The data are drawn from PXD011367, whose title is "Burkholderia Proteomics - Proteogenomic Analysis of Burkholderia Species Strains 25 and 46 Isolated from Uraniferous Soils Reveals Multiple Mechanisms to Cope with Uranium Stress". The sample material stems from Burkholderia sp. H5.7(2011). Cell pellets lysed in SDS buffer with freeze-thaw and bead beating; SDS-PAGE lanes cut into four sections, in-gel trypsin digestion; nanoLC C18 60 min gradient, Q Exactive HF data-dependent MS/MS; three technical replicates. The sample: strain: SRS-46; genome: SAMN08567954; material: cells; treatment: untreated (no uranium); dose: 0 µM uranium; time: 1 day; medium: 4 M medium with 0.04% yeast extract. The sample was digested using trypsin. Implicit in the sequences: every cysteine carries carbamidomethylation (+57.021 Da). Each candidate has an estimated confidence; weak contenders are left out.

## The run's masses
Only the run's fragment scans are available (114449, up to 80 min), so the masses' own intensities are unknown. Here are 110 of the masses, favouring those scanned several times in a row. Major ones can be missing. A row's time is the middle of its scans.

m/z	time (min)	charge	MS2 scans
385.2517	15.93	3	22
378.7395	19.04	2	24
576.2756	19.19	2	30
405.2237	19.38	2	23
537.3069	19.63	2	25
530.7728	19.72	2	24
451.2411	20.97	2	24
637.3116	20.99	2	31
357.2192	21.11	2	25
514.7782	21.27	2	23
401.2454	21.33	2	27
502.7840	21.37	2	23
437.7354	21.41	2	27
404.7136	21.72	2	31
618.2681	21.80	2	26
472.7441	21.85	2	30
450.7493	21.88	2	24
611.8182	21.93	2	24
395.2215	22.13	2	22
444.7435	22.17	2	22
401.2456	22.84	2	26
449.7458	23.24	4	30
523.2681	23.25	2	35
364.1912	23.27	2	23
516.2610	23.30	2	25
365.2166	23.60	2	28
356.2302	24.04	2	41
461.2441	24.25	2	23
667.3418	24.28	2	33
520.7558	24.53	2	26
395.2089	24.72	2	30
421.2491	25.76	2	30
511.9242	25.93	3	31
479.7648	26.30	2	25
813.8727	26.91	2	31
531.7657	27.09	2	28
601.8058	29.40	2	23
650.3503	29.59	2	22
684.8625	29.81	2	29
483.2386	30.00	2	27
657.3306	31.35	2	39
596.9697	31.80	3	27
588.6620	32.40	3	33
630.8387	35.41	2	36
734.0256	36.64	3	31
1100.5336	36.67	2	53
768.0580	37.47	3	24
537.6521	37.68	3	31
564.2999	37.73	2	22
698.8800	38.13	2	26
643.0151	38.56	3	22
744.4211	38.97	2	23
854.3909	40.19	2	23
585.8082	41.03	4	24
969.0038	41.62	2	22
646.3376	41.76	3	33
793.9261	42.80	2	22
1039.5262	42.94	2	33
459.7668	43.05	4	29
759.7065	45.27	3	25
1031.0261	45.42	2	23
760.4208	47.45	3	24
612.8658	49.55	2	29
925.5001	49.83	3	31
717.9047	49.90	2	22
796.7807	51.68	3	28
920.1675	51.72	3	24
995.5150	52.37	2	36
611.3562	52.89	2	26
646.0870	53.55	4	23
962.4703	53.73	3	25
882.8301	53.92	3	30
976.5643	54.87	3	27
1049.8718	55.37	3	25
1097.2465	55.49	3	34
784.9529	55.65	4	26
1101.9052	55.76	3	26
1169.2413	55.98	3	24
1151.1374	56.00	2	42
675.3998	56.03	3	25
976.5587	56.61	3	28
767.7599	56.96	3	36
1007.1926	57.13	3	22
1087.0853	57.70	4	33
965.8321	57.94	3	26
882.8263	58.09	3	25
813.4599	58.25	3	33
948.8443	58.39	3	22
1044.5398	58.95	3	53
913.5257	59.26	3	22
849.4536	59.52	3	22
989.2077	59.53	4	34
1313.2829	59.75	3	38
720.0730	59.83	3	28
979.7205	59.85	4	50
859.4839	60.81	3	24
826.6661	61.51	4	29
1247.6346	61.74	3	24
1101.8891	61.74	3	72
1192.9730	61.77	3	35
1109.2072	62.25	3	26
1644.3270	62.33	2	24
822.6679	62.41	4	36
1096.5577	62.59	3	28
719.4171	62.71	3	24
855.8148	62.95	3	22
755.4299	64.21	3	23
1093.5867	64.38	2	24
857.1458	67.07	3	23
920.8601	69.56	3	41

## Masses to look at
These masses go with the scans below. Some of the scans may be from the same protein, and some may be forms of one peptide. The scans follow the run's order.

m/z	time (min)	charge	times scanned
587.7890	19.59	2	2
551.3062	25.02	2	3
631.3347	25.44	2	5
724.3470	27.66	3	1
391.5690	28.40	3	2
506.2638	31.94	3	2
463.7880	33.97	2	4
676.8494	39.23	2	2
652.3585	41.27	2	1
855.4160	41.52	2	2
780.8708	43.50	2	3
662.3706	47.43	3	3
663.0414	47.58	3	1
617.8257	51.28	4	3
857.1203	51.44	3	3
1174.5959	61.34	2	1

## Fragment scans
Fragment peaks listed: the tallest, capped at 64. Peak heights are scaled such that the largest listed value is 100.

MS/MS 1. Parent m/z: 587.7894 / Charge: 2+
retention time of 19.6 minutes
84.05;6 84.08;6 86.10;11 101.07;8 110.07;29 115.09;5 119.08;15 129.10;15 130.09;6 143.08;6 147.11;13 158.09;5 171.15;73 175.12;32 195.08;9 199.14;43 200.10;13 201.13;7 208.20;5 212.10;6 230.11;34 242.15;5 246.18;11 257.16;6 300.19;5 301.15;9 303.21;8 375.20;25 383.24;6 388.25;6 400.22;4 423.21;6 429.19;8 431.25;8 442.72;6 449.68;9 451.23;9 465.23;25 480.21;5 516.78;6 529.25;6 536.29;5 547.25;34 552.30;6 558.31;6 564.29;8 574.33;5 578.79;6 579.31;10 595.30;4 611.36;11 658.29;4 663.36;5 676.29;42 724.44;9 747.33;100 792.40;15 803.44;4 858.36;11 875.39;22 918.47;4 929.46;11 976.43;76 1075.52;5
First choice: VVTQAEGDAER (99%)
From: Protein HflK (WJ35_03155, A0A1B4LAH0, Burkholderia ubonensis)
Ions assigned: 84.05 (imm(E-18)) | 101.07 (imm(Q)) | 158.09 (y1-17) | 171.15 (a2) | 175.12 (y1) | 199.14 (b2) | 201.13 (internal VT) | 212.10 (internal TQ-18) | 230.11 (internal TQ) | 300.19 (b3) | 301.15 (internal TQA) | 375.20 (y3) | 400.22 (internal VTQA) | 429.19 (y8-18^2) | 480.21 (y9-17^2) | 529.25 (y10-18^2) | 547.25 (y5) | 658.29 (y6-18) | 676.29 (y6) | 747.33 (y7) | 858.36 (y8-17) | 875.39 (y8) | 976.43 (y9)
Looks chimeric with: AAGNHIVEHVK (2+), giving 143.08 (b2) | 147.11 (y1) | 200.10 (b3) | 246.18 (y2) | 383.24 (y3) | 564.29 (b6) | 611.36 (y5) | 663.36 (b7) | 724.44 (y6) | 792.40 (b8) | 929.46 (b9)

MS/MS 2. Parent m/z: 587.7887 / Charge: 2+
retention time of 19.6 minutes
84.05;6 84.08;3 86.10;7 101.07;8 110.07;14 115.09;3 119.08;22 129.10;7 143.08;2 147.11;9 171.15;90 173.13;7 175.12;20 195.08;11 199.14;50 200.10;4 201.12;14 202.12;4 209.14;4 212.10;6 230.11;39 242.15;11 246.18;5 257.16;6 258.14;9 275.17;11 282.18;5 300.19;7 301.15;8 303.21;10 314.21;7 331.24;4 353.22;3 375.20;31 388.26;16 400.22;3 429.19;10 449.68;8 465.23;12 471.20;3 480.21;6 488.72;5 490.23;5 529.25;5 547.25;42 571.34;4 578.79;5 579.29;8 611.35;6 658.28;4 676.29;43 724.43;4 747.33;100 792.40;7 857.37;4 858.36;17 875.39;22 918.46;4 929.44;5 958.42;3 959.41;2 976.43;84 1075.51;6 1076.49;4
Same precursor as scan 1 and at about the same time. Shared peaks include scan 1's b3, y1, y3, y5, y6, y7, y8 and y9.
First choice: VVTQAEGDAER (99%)
From: Protein HflK (WJ35_03155, A0A1B4LAH0, Burkholderia ubonensis)
Ions assigned: 84.05 (imm(E-18)) | 101.07 (imm(Q)) | 171.15 (a2) | 173.13 (internal VT-28) | 175.12 (y1) | 199.14 (b2) | 201.12 (internal VT) | 202.12 (internal TQ-28) | 212.10 (internal TQ-18) | 230.11 (internal TQ) | 282.18 (b3-18) | 300.19 (b3) | 301.15 (internal TQA) | 375.20 (y3) | 400.22 (internal VTQA) | 429.19 (y8-18^2) | 480.21 (y9-17^2) | 488.72 (y9^2) | 490.23 (y4) | 529.25 (y10-18^2) | 547.25 (y5) | 578.79 (parent-18^2) | 658.28 (y6-18) | 676.29 (y6) | 747.33 (y7) | 858.36 (y8-17) | 875.39 (y8) | 958.42 (y9-18) | 959.41 (y9-17) | 976.43 (y9) | 1075.51 (y10)
Looks chimeric with: AAGNHIVEHVK (2+), giving 143.08 (b2) | 147.11 (y1) | 200.10 (b3) | 246.18 (y2) | 611.35 (y5) | 724.43 (y6) | 792.40 (b8)

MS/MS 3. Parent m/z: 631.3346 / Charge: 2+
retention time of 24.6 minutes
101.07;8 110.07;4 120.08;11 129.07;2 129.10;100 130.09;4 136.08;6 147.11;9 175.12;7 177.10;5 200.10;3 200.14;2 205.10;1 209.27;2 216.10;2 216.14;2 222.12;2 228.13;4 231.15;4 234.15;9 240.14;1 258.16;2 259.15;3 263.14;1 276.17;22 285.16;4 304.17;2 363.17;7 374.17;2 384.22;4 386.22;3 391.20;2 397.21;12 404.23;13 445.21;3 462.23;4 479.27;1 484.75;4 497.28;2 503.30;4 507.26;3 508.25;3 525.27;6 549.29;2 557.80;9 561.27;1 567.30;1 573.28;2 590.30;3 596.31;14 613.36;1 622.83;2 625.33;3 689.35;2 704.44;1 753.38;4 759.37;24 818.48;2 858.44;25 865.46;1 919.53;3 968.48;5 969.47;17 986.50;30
First choice: FKQVYAQYSK (99%)
From: Protein HflK (WJ35_03155, A0A1B4LAH0, Burkholderia ubonensis)
Ions assigned: 101.07 (imm(Q)) | 120.08 (imm(F)) | 129.10 (y1-18) | 130.09 (y1-17) | 136.08 (imm(Y)) | 147.11 (y1) | 200.10 (internal AQ) | 200.14 (internal QV-28) | 216.14 (y2-18) | 228.13 (internal QV) | 234.15 (y2) | 258.16 (b2-18) | 259.15 (b2-17) | 263.14 (internal VY) | 276.17 (b2) | 363.17 (internal YAQ) | 386.22 (b3-18) | 397.21 (y3) | 404.23 (b3) | 462.23 (internal QVYA) | 484.75 (y8-18^2) | 503.30 (b4) | 507.26 (y4-18) | 508.25 (y4-17) | 525.27 (y4) | 549.29 (y9-17^2) | 557.80 (y9^2) | 596.31 (y5) | 622.83 (parent-17^2) | 759.37 (y6) | 858.44 (y7) | 865.46 (b7) | 968.48 (y8-18) | 969.47 (y8-17) | 986.50 (y8)

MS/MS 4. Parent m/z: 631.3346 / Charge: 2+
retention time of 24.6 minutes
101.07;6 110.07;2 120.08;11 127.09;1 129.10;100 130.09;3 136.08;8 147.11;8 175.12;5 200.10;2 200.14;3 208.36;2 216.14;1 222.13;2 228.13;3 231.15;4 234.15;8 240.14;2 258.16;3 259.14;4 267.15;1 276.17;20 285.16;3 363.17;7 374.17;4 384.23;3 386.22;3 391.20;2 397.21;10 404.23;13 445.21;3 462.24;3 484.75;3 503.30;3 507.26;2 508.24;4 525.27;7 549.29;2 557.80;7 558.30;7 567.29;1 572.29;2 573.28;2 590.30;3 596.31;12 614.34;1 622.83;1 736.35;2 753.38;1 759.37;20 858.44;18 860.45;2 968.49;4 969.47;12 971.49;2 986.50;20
The same precursor as scan 3 and at about the same time. The peaks in common include scan 3's y2, y3, y4, y5, y6, y7, y8 and y9^2.
First choice: FKQVYAQYSK (99%)
From: Protein HflK (WJ35_03155, A0A1B4LAH0, Burkholderia ubonensis)
Ions assigned: 101.07 (imm(Q)) | 120.08 (imm(F)) | 129.10 (y1-18) | 130.09 (y1-17) | 136.08 (imm(Y)) | 147.11 (y1) | 200.10 (internal AQ) | 200.14 (internal QV-28) | 216.14 (y2-18) | 228.13 (internal QV) | 234.15 (y2) | 258.16 (b2-18) | 259.14 (b2-17) | 276.17 (b2) | 363.17 (internal YAQ) | 386.22 (b3-18) | 397.21 (y3) | 404.23 (b3) | 484.75 (y8-18^2) | 507.26 (y4-18) | 508.24 (y4-17) | 525.27 (y4) | 549.29 (y9-17^2) | 557.80 (y9^2) | 558.30 (y9^2 M+1) | 596.31 (y5) | 622.83 (parent-17^2) | 759.37 (y6) | 858.44 (y7) | 968.49 (y8-18) | 969.47 (y8-17) | 986.50 (y8)

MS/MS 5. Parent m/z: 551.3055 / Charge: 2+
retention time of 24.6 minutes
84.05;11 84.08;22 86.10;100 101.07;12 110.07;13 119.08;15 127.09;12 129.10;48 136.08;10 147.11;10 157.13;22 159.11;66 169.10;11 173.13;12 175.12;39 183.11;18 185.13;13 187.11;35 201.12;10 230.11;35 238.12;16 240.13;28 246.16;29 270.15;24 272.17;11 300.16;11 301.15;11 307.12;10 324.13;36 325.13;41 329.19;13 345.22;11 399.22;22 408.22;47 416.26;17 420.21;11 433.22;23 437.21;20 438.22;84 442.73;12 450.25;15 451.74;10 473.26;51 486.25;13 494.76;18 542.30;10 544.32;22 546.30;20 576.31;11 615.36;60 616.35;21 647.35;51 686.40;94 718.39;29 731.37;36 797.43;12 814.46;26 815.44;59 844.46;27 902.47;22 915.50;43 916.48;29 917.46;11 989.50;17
First choice: SVTQAAQAAVR (99%)
From: Protein HflK (WJ35_03155, A0A1B4LAH0, Burkholderia ubonensis)
Ions assigned: 84.05 (imm(Q-17)) | 101.07 (imm(Q)) | 159.11 (a2) | 169.10 (b2-18) | 175.12 (y1) | 187.11 (b2) | 270.15 (b3-18) | 301.15 (internal TQA) | 345.22 (y3) | 399.22 (y8-17^2) | 416.26 (y4) | 542.30 (parent-18^2) | 544.32 (y5) | 615.36 (y6) | 686.40 (y7) | 797.43 (y8-17) | 814.46 (y8) | 915.50 (y9)

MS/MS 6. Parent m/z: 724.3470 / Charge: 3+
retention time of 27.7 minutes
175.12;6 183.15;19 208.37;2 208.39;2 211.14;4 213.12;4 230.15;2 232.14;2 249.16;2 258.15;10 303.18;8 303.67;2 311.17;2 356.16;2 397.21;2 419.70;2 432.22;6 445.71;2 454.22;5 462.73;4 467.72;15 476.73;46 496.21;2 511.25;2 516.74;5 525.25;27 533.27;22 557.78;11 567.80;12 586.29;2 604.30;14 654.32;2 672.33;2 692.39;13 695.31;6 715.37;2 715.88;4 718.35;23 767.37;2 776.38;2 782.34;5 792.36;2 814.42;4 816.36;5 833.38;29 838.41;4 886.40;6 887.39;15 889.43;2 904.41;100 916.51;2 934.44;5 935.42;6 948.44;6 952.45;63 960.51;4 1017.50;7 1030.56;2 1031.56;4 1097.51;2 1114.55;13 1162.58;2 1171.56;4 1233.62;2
First choice: no peptide assigned

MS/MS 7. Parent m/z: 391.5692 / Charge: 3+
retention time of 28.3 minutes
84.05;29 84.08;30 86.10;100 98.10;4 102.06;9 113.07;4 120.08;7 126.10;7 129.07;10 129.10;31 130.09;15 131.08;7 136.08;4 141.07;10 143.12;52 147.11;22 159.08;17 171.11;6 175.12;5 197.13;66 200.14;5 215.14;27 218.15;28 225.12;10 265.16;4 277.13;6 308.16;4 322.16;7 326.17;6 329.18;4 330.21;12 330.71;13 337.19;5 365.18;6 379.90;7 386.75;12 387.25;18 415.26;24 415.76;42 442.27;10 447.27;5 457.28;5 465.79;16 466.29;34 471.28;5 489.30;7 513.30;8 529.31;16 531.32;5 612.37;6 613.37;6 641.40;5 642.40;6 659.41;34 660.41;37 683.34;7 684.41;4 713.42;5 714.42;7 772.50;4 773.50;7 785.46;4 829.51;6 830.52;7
First choice: none found

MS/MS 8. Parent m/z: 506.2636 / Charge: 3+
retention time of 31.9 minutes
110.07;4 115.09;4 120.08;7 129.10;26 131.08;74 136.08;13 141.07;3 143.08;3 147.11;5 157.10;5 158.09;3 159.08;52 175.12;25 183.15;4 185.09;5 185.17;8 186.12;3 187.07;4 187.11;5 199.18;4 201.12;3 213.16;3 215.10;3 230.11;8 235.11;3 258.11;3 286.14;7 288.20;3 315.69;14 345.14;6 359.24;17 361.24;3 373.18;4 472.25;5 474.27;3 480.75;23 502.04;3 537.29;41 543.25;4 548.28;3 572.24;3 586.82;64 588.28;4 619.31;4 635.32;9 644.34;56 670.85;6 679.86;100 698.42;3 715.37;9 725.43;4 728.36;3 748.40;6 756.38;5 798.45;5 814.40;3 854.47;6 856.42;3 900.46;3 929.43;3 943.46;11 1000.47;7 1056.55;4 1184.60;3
First choice: SAADVLSQDRDALR (98%)
From: a variant or close relative of Protein HflK (WJ35_03155, A0A1B4LAH0, Burkholderia ubonensis)
Ions assigned: 115.09 (internal AA-28) | 131.08 (a2) | 141.07 (b2-18) | 143.08 (internal AA) | 158.09 (y1-17) | 159.08 (b2) | 175.12 (y1) | 185.17 (internal VL-28) | 187.07 (internal AD) | 187.11 (internal DV-28) | 201.12 (internal LS) | 213.16 (internal VL) | 215.10 (internal DV) | 230.11 (b3) | 258.11 (internal AAD) | 286.14 (internal ADV) | 288.20 (y2) | 315.69 (y5^2) | 345.14 (b4) | 359.24 (y3) | 474.27 (y4) | 480.75 (y8^2) | 537.29 (y9^2) | 586.82 (y10^2) | 670.85 (y12-18^2) | 679.86 (y12^2) | 715.37 (y13^2) | 728.36 (y6-17) | 943.46 (y8-17) | 1056.55 (y9-17)

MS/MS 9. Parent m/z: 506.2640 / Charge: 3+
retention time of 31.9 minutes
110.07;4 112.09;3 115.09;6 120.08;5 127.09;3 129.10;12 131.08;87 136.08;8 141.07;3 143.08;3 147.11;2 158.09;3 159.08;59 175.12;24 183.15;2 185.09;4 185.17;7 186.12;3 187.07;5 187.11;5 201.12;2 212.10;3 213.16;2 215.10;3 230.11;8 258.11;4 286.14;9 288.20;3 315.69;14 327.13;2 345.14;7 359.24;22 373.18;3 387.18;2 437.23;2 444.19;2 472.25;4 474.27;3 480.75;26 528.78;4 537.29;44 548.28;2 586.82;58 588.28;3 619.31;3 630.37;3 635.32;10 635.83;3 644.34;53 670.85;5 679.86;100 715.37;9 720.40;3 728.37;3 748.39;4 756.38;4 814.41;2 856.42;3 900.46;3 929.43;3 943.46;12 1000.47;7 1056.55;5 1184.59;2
Same precursor as scan 8 and at about the same time. The peaks in common include scan 8's y2, y3, y5^2, y8^2, y9^2, y10^2, y12^2 and y13^2.
First choice: SAADVLSQDRDALR (99%)
From: a variant or close relative of Protein HflK (WJ35_03155, A0A1B4LAH0, Burkholderia ubonensis)
Ions assigned: 112.09 (imm(R-17)) | 115.09 (internal AA-28) | 131.08 (a2) | 141.07 (b2-18) | 143.08 (internal AA) | 158.09 (y1-17) | 159.08 (b2) | 175.12 (y1) | 185.17 (internal VL-28) | 187.07 (internal AD) | 187.11 (internal DV-28) | 201.12 (internal LS) | 212.10 (b3-18) | 213.16 (internal VL) | 215.10 (internal DV) | 230.11 (b3) | 258.11 (internal AAD) | 286.14 (internal ADV) | 288.20 (y2) | 315.69 (y5^2) | 327.13 (b4-18) | 345.14 (b4) | 359.24 (y3) | 437.23 (y7^2) | 480.75 (y8^2) | 528.78 (y9-17^2) | 537.29 (y9^2) | 586.82 (y10^2) | 630.37 (y5) | 635.83 (y11-17^2) | 670.85 (y12-18^2) | 679.86 (y12^2) | 715.37 (y13^2) | 728.37 (y6-17) | 856.42 (y7-17) | 943.46 (y8-17) | 1056.55 (y9-17)

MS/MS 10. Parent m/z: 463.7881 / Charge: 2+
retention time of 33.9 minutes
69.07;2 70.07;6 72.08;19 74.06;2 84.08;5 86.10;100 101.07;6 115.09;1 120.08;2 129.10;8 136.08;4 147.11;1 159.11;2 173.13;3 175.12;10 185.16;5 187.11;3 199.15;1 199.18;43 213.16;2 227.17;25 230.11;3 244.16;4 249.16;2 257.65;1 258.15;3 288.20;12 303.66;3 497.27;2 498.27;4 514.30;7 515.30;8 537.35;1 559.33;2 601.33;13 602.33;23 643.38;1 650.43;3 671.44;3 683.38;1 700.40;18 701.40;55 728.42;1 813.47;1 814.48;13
First choice: ILVSPELR (99%)
From: Transcriptional regulator MraZ (mraZ, A0A081V0C2, Burkholderia cepacia)
Ions assigned: 70.07 (imm(P)) | 72.08 (imm(V)) | 86.10 (imm(L/I)) | 159.11 (internal VS-28) | 175.12 (y1) | 185.16 (internal LV-28) | 187.11 (internal VS) | 199.18 (a2) | 213.16 (internal LV) | 227.17 (b2) | 257.65 (y4^2) | 288.20 (y2) | 497.27 (y4-17) | 514.30 (y4) | 601.33 (y5) | 700.40 (y6) | 813.47 (y7)

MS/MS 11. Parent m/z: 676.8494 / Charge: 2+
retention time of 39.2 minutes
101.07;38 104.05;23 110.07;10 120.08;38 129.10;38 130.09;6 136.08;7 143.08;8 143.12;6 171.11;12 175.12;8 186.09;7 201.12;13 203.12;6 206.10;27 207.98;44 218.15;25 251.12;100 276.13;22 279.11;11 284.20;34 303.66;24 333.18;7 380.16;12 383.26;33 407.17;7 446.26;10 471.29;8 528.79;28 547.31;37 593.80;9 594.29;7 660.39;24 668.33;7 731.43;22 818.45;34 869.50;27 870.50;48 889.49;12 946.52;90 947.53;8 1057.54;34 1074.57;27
First choice: MFQGASALTLDAK (99%)
From: Transcriptional regulator MraZ (mraZ, A0A081V0C2, Burkholderia cepacia)
Ions assigned: 101.07 (imm(Q)) | 104.05 (imm(M)) | 120.08 (imm(F)) | 129.10 (y1-18) | 130.09 (y1-17) | 186.09 (internal QG) | 201.12 (y2-17) | 218.15 (y2) | 251.12 (a2) | 276.13 (internal FQ) | 279.11 (b2) | 333.18 (y3) | 407.17 (b3) | 446.26 (y4) | 528.79 (y11-18^2) | 547.31 (y5) | 660.39 (y6) | 668.33 (parent-17^2) | 731.43 (y7) | 818.45 (y8) | 889.49 (y9) | 946.52 (y10) | 1057.54 (y11-17) | 1074.57 (y11)
Looks chimeric with: AVIVVPVTTPQVK (2+), giving 171.11 (b2) | 284.20 (b3) | 383.26 (b4) | 471.29 (y4) | 869.50 (y8)

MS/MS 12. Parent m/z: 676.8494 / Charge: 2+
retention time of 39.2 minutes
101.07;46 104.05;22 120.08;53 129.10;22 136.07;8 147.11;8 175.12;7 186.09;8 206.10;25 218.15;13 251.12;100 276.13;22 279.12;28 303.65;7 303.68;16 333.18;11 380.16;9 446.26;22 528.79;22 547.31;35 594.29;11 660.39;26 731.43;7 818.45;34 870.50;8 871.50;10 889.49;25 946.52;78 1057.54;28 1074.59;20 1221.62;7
Same precursor as scan 11 and at about the same time. Recurring here: scan 11's y4, y5, y6, y7, y8, y9, y10 and y11.
First choice: MFQGASALTLDAK (99%)
From: Transcriptional regulator MraZ (mraZ, A0A081V0C2, Burkholderia cepacia)
Ions assigned: 101.07 (imm(Q)) | 104.05 (imm(M)) | 120.08 (imm(F)) | 129.10 (y1-18) | 147.11 (y1) | 186.09 (internal QG) | 218.15 (y2) | 251.12 (a2) | 276.13 (internal FQ) | 279.12 (b2) | 333.18 (y3) | 446.26 (y4) | 528.79 (y11-18^2) | 547.31 (y5) | 660.39 (y6) | 731.43 (y7) | 818.45 (y8) | 871.50 (y9-18) | 889.49 (y9) | 946.52 (y10) | 1057.54 (y11-17) | 1074.59 (y11) | 1221.62 (y12)

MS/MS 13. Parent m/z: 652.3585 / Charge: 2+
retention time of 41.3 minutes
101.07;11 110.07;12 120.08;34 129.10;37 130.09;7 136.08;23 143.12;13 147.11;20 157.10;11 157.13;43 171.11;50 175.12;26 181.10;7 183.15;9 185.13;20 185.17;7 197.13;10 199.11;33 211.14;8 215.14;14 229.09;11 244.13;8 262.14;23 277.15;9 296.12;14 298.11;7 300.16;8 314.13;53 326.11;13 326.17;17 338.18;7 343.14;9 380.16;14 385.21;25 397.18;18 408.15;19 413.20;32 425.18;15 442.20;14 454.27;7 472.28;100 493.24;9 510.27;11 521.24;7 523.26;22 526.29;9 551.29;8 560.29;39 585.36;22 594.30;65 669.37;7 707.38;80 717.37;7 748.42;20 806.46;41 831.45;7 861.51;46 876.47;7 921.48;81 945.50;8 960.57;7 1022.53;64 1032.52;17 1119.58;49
First choice: GGNNVLYLPLDK as its M+1 isotope (99%)
From: Protein HflK (WJ35_03155, A0A1B4LAH0, Burkholderia ubonensis)
Ions assigned: 129.10 (y1-18) | 130.09 (y1-17) | 136.08 (imm(Y)) | 147.11 (y1) | 229.09 (b3) | 244.13 (y2-18) | 262.14 (y2) | 326.11 (b4-17) | 326.17 (internal PLD) | 343.14 (b4) | 425.18 (b5-17) | 442.20 (b5) | 454.27 (y4-18) | 472.28 (y4) | 585.36 (y5) | 748.42 (y6) | 861.51 (y7) | 960.57 (y8)

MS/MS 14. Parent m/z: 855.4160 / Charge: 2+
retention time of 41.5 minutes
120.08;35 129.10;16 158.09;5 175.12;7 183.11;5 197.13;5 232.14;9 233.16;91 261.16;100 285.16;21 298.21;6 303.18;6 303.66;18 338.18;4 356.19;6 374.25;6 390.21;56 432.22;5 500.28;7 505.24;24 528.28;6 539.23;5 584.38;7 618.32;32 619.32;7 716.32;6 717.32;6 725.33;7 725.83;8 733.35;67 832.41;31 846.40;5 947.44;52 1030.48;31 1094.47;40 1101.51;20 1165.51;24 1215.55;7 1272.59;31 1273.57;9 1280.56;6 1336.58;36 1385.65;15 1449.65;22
First choice: IFLGNAM(ox)DVDLDSAGR (99%)
From: Transcriptional regulator MraZ (mraZ, A0A081V0C2, Burkholderia cepacia)
Ions assigned: 120.08 (imm(F)) | 158.09 (y1-17) | 175.12 (y1) | 232.14 (y2) | 233.16 (a2) | 261.16 (b2) | 285.16 (internal LGN) | 303.18 (y3) | 356.19 (internal LGNA) | 374.25 (b3) | 390.21 (y4) | 432.22 (internal FLGN) | 505.24 (y5) | 528.28 (b5-17) | 539.23 (y10-17^2) | 618.32 (y6) | 716.32 (y7-17) | 725.33 (y14^2) | 725.83 (y14^2 M+1) | 733.35 (y7) | 832.41 (y8) | 846.40 (parent-18^2) | 947.44 (y9) | 1030.48 (y10-64) | 1094.47 (y10) | 1165.51 (y11) | 1272.59 (y13-64) | 1336.58 (y13) | 1449.65 (y14)

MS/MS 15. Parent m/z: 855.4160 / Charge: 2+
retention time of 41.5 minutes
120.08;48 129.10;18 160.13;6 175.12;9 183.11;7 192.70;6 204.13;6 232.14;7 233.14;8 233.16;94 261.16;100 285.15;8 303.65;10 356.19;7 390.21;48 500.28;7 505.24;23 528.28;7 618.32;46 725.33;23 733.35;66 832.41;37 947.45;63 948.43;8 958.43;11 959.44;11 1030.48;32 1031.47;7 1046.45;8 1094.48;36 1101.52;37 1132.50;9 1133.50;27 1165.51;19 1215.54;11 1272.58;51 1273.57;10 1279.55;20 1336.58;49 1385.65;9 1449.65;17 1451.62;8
Same precursor as scan 14 and at about the same time. The peaks in common include scan 14's y7, y8, y9, y10, y11, y13, y14 and y14^2.
First choice: IFLGNAM(ox)DVDLDSAGR (99%)
From: Transcriptional regulator MraZ (mraZ, A0A081V0C2, Burkholderia cepacia)
Ions assigned: 120.08 (imm(F)) | 175.12 (y1) | 232.14 (y2) | 233.16 (a2) | 261.16 (b2) | 285.15 (internal LGN) | 356.19 (internal LGNA) | 390.21 (y4) | 505.24 (y5) | 528.28 (b5-17) | 618.32 (y6) | 725.33 (y14^2) | 733.35 (y7) | 832.41 (y8) | 947.45 (y9) | 1030.48 (y10-64) | 1094.48 (y10) | 1101.52 (y11-64) | 1165.51 (y11) | 1272.58 (y13-64) | 1279.55 (y12) | 1336.58 (y13) | 1449.65 (y14)

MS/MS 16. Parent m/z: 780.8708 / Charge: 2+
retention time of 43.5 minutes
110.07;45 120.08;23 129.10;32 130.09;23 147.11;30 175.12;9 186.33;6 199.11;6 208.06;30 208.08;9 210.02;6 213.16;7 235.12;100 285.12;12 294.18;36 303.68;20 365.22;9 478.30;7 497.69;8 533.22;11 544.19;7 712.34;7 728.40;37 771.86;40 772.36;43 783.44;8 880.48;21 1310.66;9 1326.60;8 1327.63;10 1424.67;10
First choice: HPSDDEPFSALAFK (99%)
From: Elongation factor G (fusA, A0A103RCS0, Burkholderia ubonensis)
Ions assigned: 110.07 (imm(H)) | 120.08 (imm(F)) | 129.10 (y1-18) | 130.09 (y1-17) | 147.11 (y1) | 235.12 (b2) | 294.18 (y2) | 365.22 (y3) | 478.30 (y4) | 497.69 (b9-18^2) | 533.22 (b10-18^2) | 544.19 (internal PSDDE) | 712.34 (y13^2) | 771.86 (parent-18^2) | 772.36 (parent-17^2) | 783.44 (y7) | 880.48 (y8) | 1326.60 (y12)

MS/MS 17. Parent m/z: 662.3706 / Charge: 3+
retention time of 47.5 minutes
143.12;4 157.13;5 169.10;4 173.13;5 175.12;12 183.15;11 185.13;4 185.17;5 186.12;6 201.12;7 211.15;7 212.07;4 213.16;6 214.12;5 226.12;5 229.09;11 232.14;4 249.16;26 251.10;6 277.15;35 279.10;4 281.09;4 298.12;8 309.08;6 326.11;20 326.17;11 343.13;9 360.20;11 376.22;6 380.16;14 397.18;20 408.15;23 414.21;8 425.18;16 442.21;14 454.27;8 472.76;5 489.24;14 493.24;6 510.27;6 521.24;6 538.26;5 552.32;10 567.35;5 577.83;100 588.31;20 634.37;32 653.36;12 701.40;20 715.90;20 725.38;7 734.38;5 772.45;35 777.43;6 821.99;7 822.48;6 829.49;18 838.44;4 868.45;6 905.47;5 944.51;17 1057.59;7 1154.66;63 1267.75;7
First choice: GGNNVLYLPLDKLVEQGR (99%)
From: Protein HflK (WJ35_03155, A0A1B4LAH0, Burkholderia ubonensis)
Ions assigned: 175.12 (y1) | 183.15 (internal LP-28) | 185.17 (internal VL-28) | 186.12 (internal NV-28) | 211.15 (internal LP) | 212.07 (b3-17) | 213.16 (internal VL) | 214.12 (internal NV) | 229.09 (b3) | 232.14 (y2) | 249.16 (internal LY-28) | 277.15 (internal LY) | 326.11 (b4-17) | 326.17 (internal PLD) | 343.13 (b4) | 360.20 (y3) | 376.22 (internal VLY) | 414.21 (a5) | 425.18 (b5-17) | 442.21 (b5) | 454.27 (internal PLDK) | 472.76 (y8^2) | 489.24 (y4) | 538.26 (b6-17) | 567.35 (internal PLDKL) | 577.83 (y10^2) | 588.31 (y5) | 634.37 (y11^2) | 701.40 (y6) | 715.90 (y12^2) | 772.45 (y13^2) | 821.99 (y14^2) | 829.49 (y7) | 944.51 (y8) | 1057.59 (y9) | 1154.66 (y10) | 1267.75 (y11)

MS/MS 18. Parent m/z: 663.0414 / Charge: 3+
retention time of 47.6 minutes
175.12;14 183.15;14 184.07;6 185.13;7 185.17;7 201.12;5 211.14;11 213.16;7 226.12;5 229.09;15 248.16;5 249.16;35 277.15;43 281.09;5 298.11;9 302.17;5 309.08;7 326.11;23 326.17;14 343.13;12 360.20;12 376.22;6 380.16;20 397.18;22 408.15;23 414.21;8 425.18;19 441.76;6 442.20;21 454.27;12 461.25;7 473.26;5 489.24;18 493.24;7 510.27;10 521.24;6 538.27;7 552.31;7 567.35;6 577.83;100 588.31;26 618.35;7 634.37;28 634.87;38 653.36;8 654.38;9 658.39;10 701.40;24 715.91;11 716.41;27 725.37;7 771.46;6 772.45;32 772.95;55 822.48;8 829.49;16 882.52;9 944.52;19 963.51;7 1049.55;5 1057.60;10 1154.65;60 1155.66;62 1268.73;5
First choice: GGNNVLYLPLDKLVEQGR as its M+2 isotope (99%)
From: Protein HflK (WJ35_03155, A0A1B4LAH0, Burkholderia ubonensis)
Ions assigned: 175.12 (y1) | 183.15 (internal LP-28) | 185.17 (internal VL-28) | 211.14 (internal LP) | 213.16 (internal VL) | 229.09 (b3) | 249.16 (internal LY-28) | 277.15 (internal LY) | 326.11 (b4-17) | 326.17 (internal PLD) | 360.20 (y3) | 376.22 (internal VLY) | 414.21 (a5) | 425.18 (b5-17) | 442.20 (b5) | 454.27 (internal PLDK) | 489.24 (y4) | 538.27 (b6-17) | 567.35 (internal PLDKL) | 577.83 (y10^2) | 588.31 (y5) | 634.37 (y11^2) | 634.87 (y11^2 M+1) | 701.40 (y6) | 715.91 (y12^2) | 716.41 (y12^2 M+1) | 772.45 (y13^2) | 772.95 (y13^2 M+1) | 829.49 (y7) | 944.52 (y8) | 1057.60 (y9) | 1154.65 (y10) | 1155.66 (y10 M+1)

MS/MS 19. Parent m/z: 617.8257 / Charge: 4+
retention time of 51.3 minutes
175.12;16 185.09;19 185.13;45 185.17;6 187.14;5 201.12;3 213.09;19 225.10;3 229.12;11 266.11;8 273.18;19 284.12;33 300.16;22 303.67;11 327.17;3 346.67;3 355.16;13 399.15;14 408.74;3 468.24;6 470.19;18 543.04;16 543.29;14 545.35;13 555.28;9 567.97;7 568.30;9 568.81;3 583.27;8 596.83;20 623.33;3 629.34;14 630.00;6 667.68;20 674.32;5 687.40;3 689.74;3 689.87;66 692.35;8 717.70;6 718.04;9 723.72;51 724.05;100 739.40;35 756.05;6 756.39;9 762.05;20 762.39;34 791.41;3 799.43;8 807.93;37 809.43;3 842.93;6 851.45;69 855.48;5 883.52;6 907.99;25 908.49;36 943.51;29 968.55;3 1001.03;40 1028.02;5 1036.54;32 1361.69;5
First choice: AIDPADALSHVWGYGVGVDLTRR (99%)
From: Fumarylacetoacetate hydrolase (WJ35_25145, A0A1B4LMB3, Burkholderia ubonensis)
Ions assigned: 175.12 (y1) | 185.09 (internal DP-28) | 185.13 (b2) | 201.12 (internal LS) | 213.09 (internal DP) | 225.10 (internal SH) | 229.12 (internal ID) | 273.18 (y4^2) | 284.12 (internal DPA) | 300.16 (b3) | 355.16 (internal PADA) | 399.15 (internal DPAD) | 408.74 (y7^2) | 468.24 (b5) | 543.04 (y20^4) | 543.29 (y20^4 M+1) | 545.35 (y4) | 555.28 (a6) | 567.97 (y15^3) | 568.30 (y15^3 M+1) | 583.27 (b6) | 596.83 (y11^2) | 629.34 (y17^3) | 667.68 (y18^3) | 689.87 (y12^2) | 723.72 (y20^3) | 724.05 (y20^3 M+1) | 739.40 (y13^2) | 762.05 (y21^3) | 762.39 (y21^3 M+1) | 807.93 (y14^2) | 842.93 (y15-17^2) | 851.45 (y15^2) | 907.99 (y16^2) | 908.49 (y16^2 M+1) | 943.51 (y17^2) | 1001.03 (y18^2) | 1028.02 (y19-17^2) | 1036.54 (y19^2) | 1361.69 (y12-17)

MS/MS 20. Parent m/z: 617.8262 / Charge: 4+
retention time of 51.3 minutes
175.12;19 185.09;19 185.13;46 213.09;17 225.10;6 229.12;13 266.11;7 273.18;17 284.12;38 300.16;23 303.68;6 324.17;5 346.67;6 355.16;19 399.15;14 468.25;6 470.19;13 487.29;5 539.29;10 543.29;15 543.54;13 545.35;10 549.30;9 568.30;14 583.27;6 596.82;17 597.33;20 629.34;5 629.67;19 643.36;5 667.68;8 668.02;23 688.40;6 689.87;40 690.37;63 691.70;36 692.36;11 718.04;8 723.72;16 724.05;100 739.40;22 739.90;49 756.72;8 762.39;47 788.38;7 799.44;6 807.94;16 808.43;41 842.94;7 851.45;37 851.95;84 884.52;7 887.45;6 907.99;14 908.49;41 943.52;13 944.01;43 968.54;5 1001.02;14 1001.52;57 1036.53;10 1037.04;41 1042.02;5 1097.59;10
The same precursor as scan 19 and at about the same time. Recurring here: that scan's y15^2, y16^2, y17^2, y17^3, y18^2, y18^3, y19^2 and y20^3.
First choice: AIDPADALSHVWGYGVGVDLTRR (99%)
From: Fumarylacetoacetate hydrolase (WJ35_25145, A0A1B4LMB3, Burkholderia ubonensis)
Ions assigned: 175.12 (y1) | 185.13 (b2) | 273.18 (y4^2) | 284.12 (internal DPA) | 300.16 (b3) | 324.17 (internal SHV) | 355.16 (internal PADA) | 399.15 (internal DPAD) | 468.25 (b5) | 545.35 (y4) | 583.27 (b6) | 596.82 (y11^2) | 597.33 (y11^2 M+1) | 629.34 (y17^3) | 643.36 (y5-17) | 667.68 (y18^3) | 689.87 (y12^2) | 690.37 (y12^2 M+1) | 723.72 (y20^3) | 739.40 (y13^2) | 799.44 (y7-17) | 807.94 (y14^2) | 842.94 (y15-17^2) | 851.45 (y15^2) | 907.99 (y16^2) | 943.52 (y17^2) | 1001.02 (y18^2) | 1036.53 (y19^2)

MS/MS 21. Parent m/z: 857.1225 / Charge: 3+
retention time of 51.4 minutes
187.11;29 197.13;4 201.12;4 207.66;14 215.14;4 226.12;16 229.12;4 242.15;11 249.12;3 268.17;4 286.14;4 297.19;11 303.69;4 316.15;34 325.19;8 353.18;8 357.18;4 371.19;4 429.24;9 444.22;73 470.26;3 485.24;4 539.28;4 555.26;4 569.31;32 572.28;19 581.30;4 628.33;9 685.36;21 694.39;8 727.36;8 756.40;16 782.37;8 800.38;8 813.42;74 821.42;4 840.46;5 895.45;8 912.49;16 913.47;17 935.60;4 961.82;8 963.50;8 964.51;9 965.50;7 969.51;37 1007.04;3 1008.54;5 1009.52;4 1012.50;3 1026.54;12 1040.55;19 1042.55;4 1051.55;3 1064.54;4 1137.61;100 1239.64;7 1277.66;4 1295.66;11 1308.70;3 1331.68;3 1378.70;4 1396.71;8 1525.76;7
First choice: SVELKAGDLIFTGTPAGVGALQPGDR (99%)
From: Fumarylacetoacetate hydrolase (WJ35_25145, A0A1B4LMB3, Burkholderia ubonensis)
Ions assigned: 187.11 (b2) | 201.12 (internal VE-28) | 226.12 (internal QP) | 229.12 (internal VE) | 242.15 (internal LQ) | 249.12 (internal FT) | 286.14 (internal GDL) | 316.15 (b3) | 325.19 (internal PAGV) | 357.18 (internal AGDL) | 429.24 (b4) | 444.22 (y4) | 555.26 (y5-17) | 569.31 (y12^2) | 572.28 (y5) | 685.36 (y6) | 756.40 (y7) | 813.42 (y8) | 912.49 (y9) | 969.51 (y10) | 1007.04 (y21^2) | 1040.55 (y11) | 1137.61 (y12) | 1277.66 (y14-18) | 1295.66 (y14) | 1378.70 (y15-18) | 1396.71 (y15) | 1525.76 (y16-18)

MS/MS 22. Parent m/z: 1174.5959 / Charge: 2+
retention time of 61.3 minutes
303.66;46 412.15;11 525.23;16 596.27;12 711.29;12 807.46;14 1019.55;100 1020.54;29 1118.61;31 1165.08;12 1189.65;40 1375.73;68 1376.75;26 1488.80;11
First choice: QQGDLADMIWAVPDVIAYVSR as its M+1 isotope (80%) or something else (20%)
From: a variant or close relative of Fumarylacetoacetate hydrolase (WJ35_25145, A0A1B4LMB3, Burkholderia ubonensis), if the peptide is right
Ions assigned: 412.15 (b4-17) | 525.23 (b5-17) | 596.27 (b6-17) | 711.29 (b7-17) | 807.46 (y7) | 1019.55 (y9) | 1118.61 (y10) | 1165.08 (parent-18^2) | 1189.65 (y11) | 1375.73 (y12) | 1488.80 (y13)

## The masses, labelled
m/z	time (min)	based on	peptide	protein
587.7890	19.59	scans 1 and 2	VVTQAEGDAER	Protein HflK (A0A1B4LAH0)
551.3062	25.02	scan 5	SVTQAAQAAVR	Protein HflK (A0A1B4LAH0)
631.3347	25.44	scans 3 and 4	FKQVYAQYSK	Protein HflK (A0A1B4LAH0)
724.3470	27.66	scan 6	not assigned	-
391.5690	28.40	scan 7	not assigned	-
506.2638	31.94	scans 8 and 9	SAADVLSQDRDALR	a variant or close relative of Protein HflK (A0A1B4LAH0)
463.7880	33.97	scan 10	ILVSPELR	mraZ
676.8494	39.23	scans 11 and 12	MFQGASALTLDAK	mraZ
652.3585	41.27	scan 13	GGNNVLYLPLDK as its M+1 isotope	Protein HflK (A0A1B4LAH0)
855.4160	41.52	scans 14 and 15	IFLGNAM(ox)DVDLDSAGR	mraZ
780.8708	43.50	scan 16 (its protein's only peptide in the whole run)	HPSDDEPFSALAFK	fusA (rests on one peptide)
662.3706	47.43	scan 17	GGNNVLYLPLDKLVEQGR	Protein HflK (A0A1B4LAH0)
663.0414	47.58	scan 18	GGNNVLYLPLDKLVEQGR as its M+2 isotope	Protein HflK (A0A1B4LAH0)
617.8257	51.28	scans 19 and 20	AIDPADALSHVWGYGVGVDLTRR	Fumarylacetoacetate hydrolase (A0A1B4LMB3)
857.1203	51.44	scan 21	SVELKAGDLIFTGTPAGVGALQPGDR	Fumarylacetoacetate hydrolase (A0A1B4LMB3)
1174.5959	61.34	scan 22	QQGDLADMIWAVPDVIAYVSR as its M+1 isotope (uncertain)	a variant or close relative of Fumarylacetoacetate hydrolase (A0A1B4LMB3), if the peptide is right

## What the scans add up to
- Scans 1, 2, 3, 4, 5, 8, 9, 13, 17 and 18: 6 peptides of Protein HflK (WJ35_03155, A0A1B4LAH0, Burkholderia ubonensis) or of its close relatives.
- Scans 10, 11, 12, 14 and 15: 3 peptides of Transcriptional regulator MraZ (mraZ, A0A081V0C2, Burkholderia cepacia). These scans cover residues 1-13 and 72-95 of its 142 residues.
- Scans 19, 20 and 21: 2 peptides of Fumarylacetoacetate hydrolase (WJ35_25145, A0A1B4LMB3, Burkholderia ubonensis). These scans cover residues 93-115 and 188-213 of its 232 residues. Scan 22 may belong here too.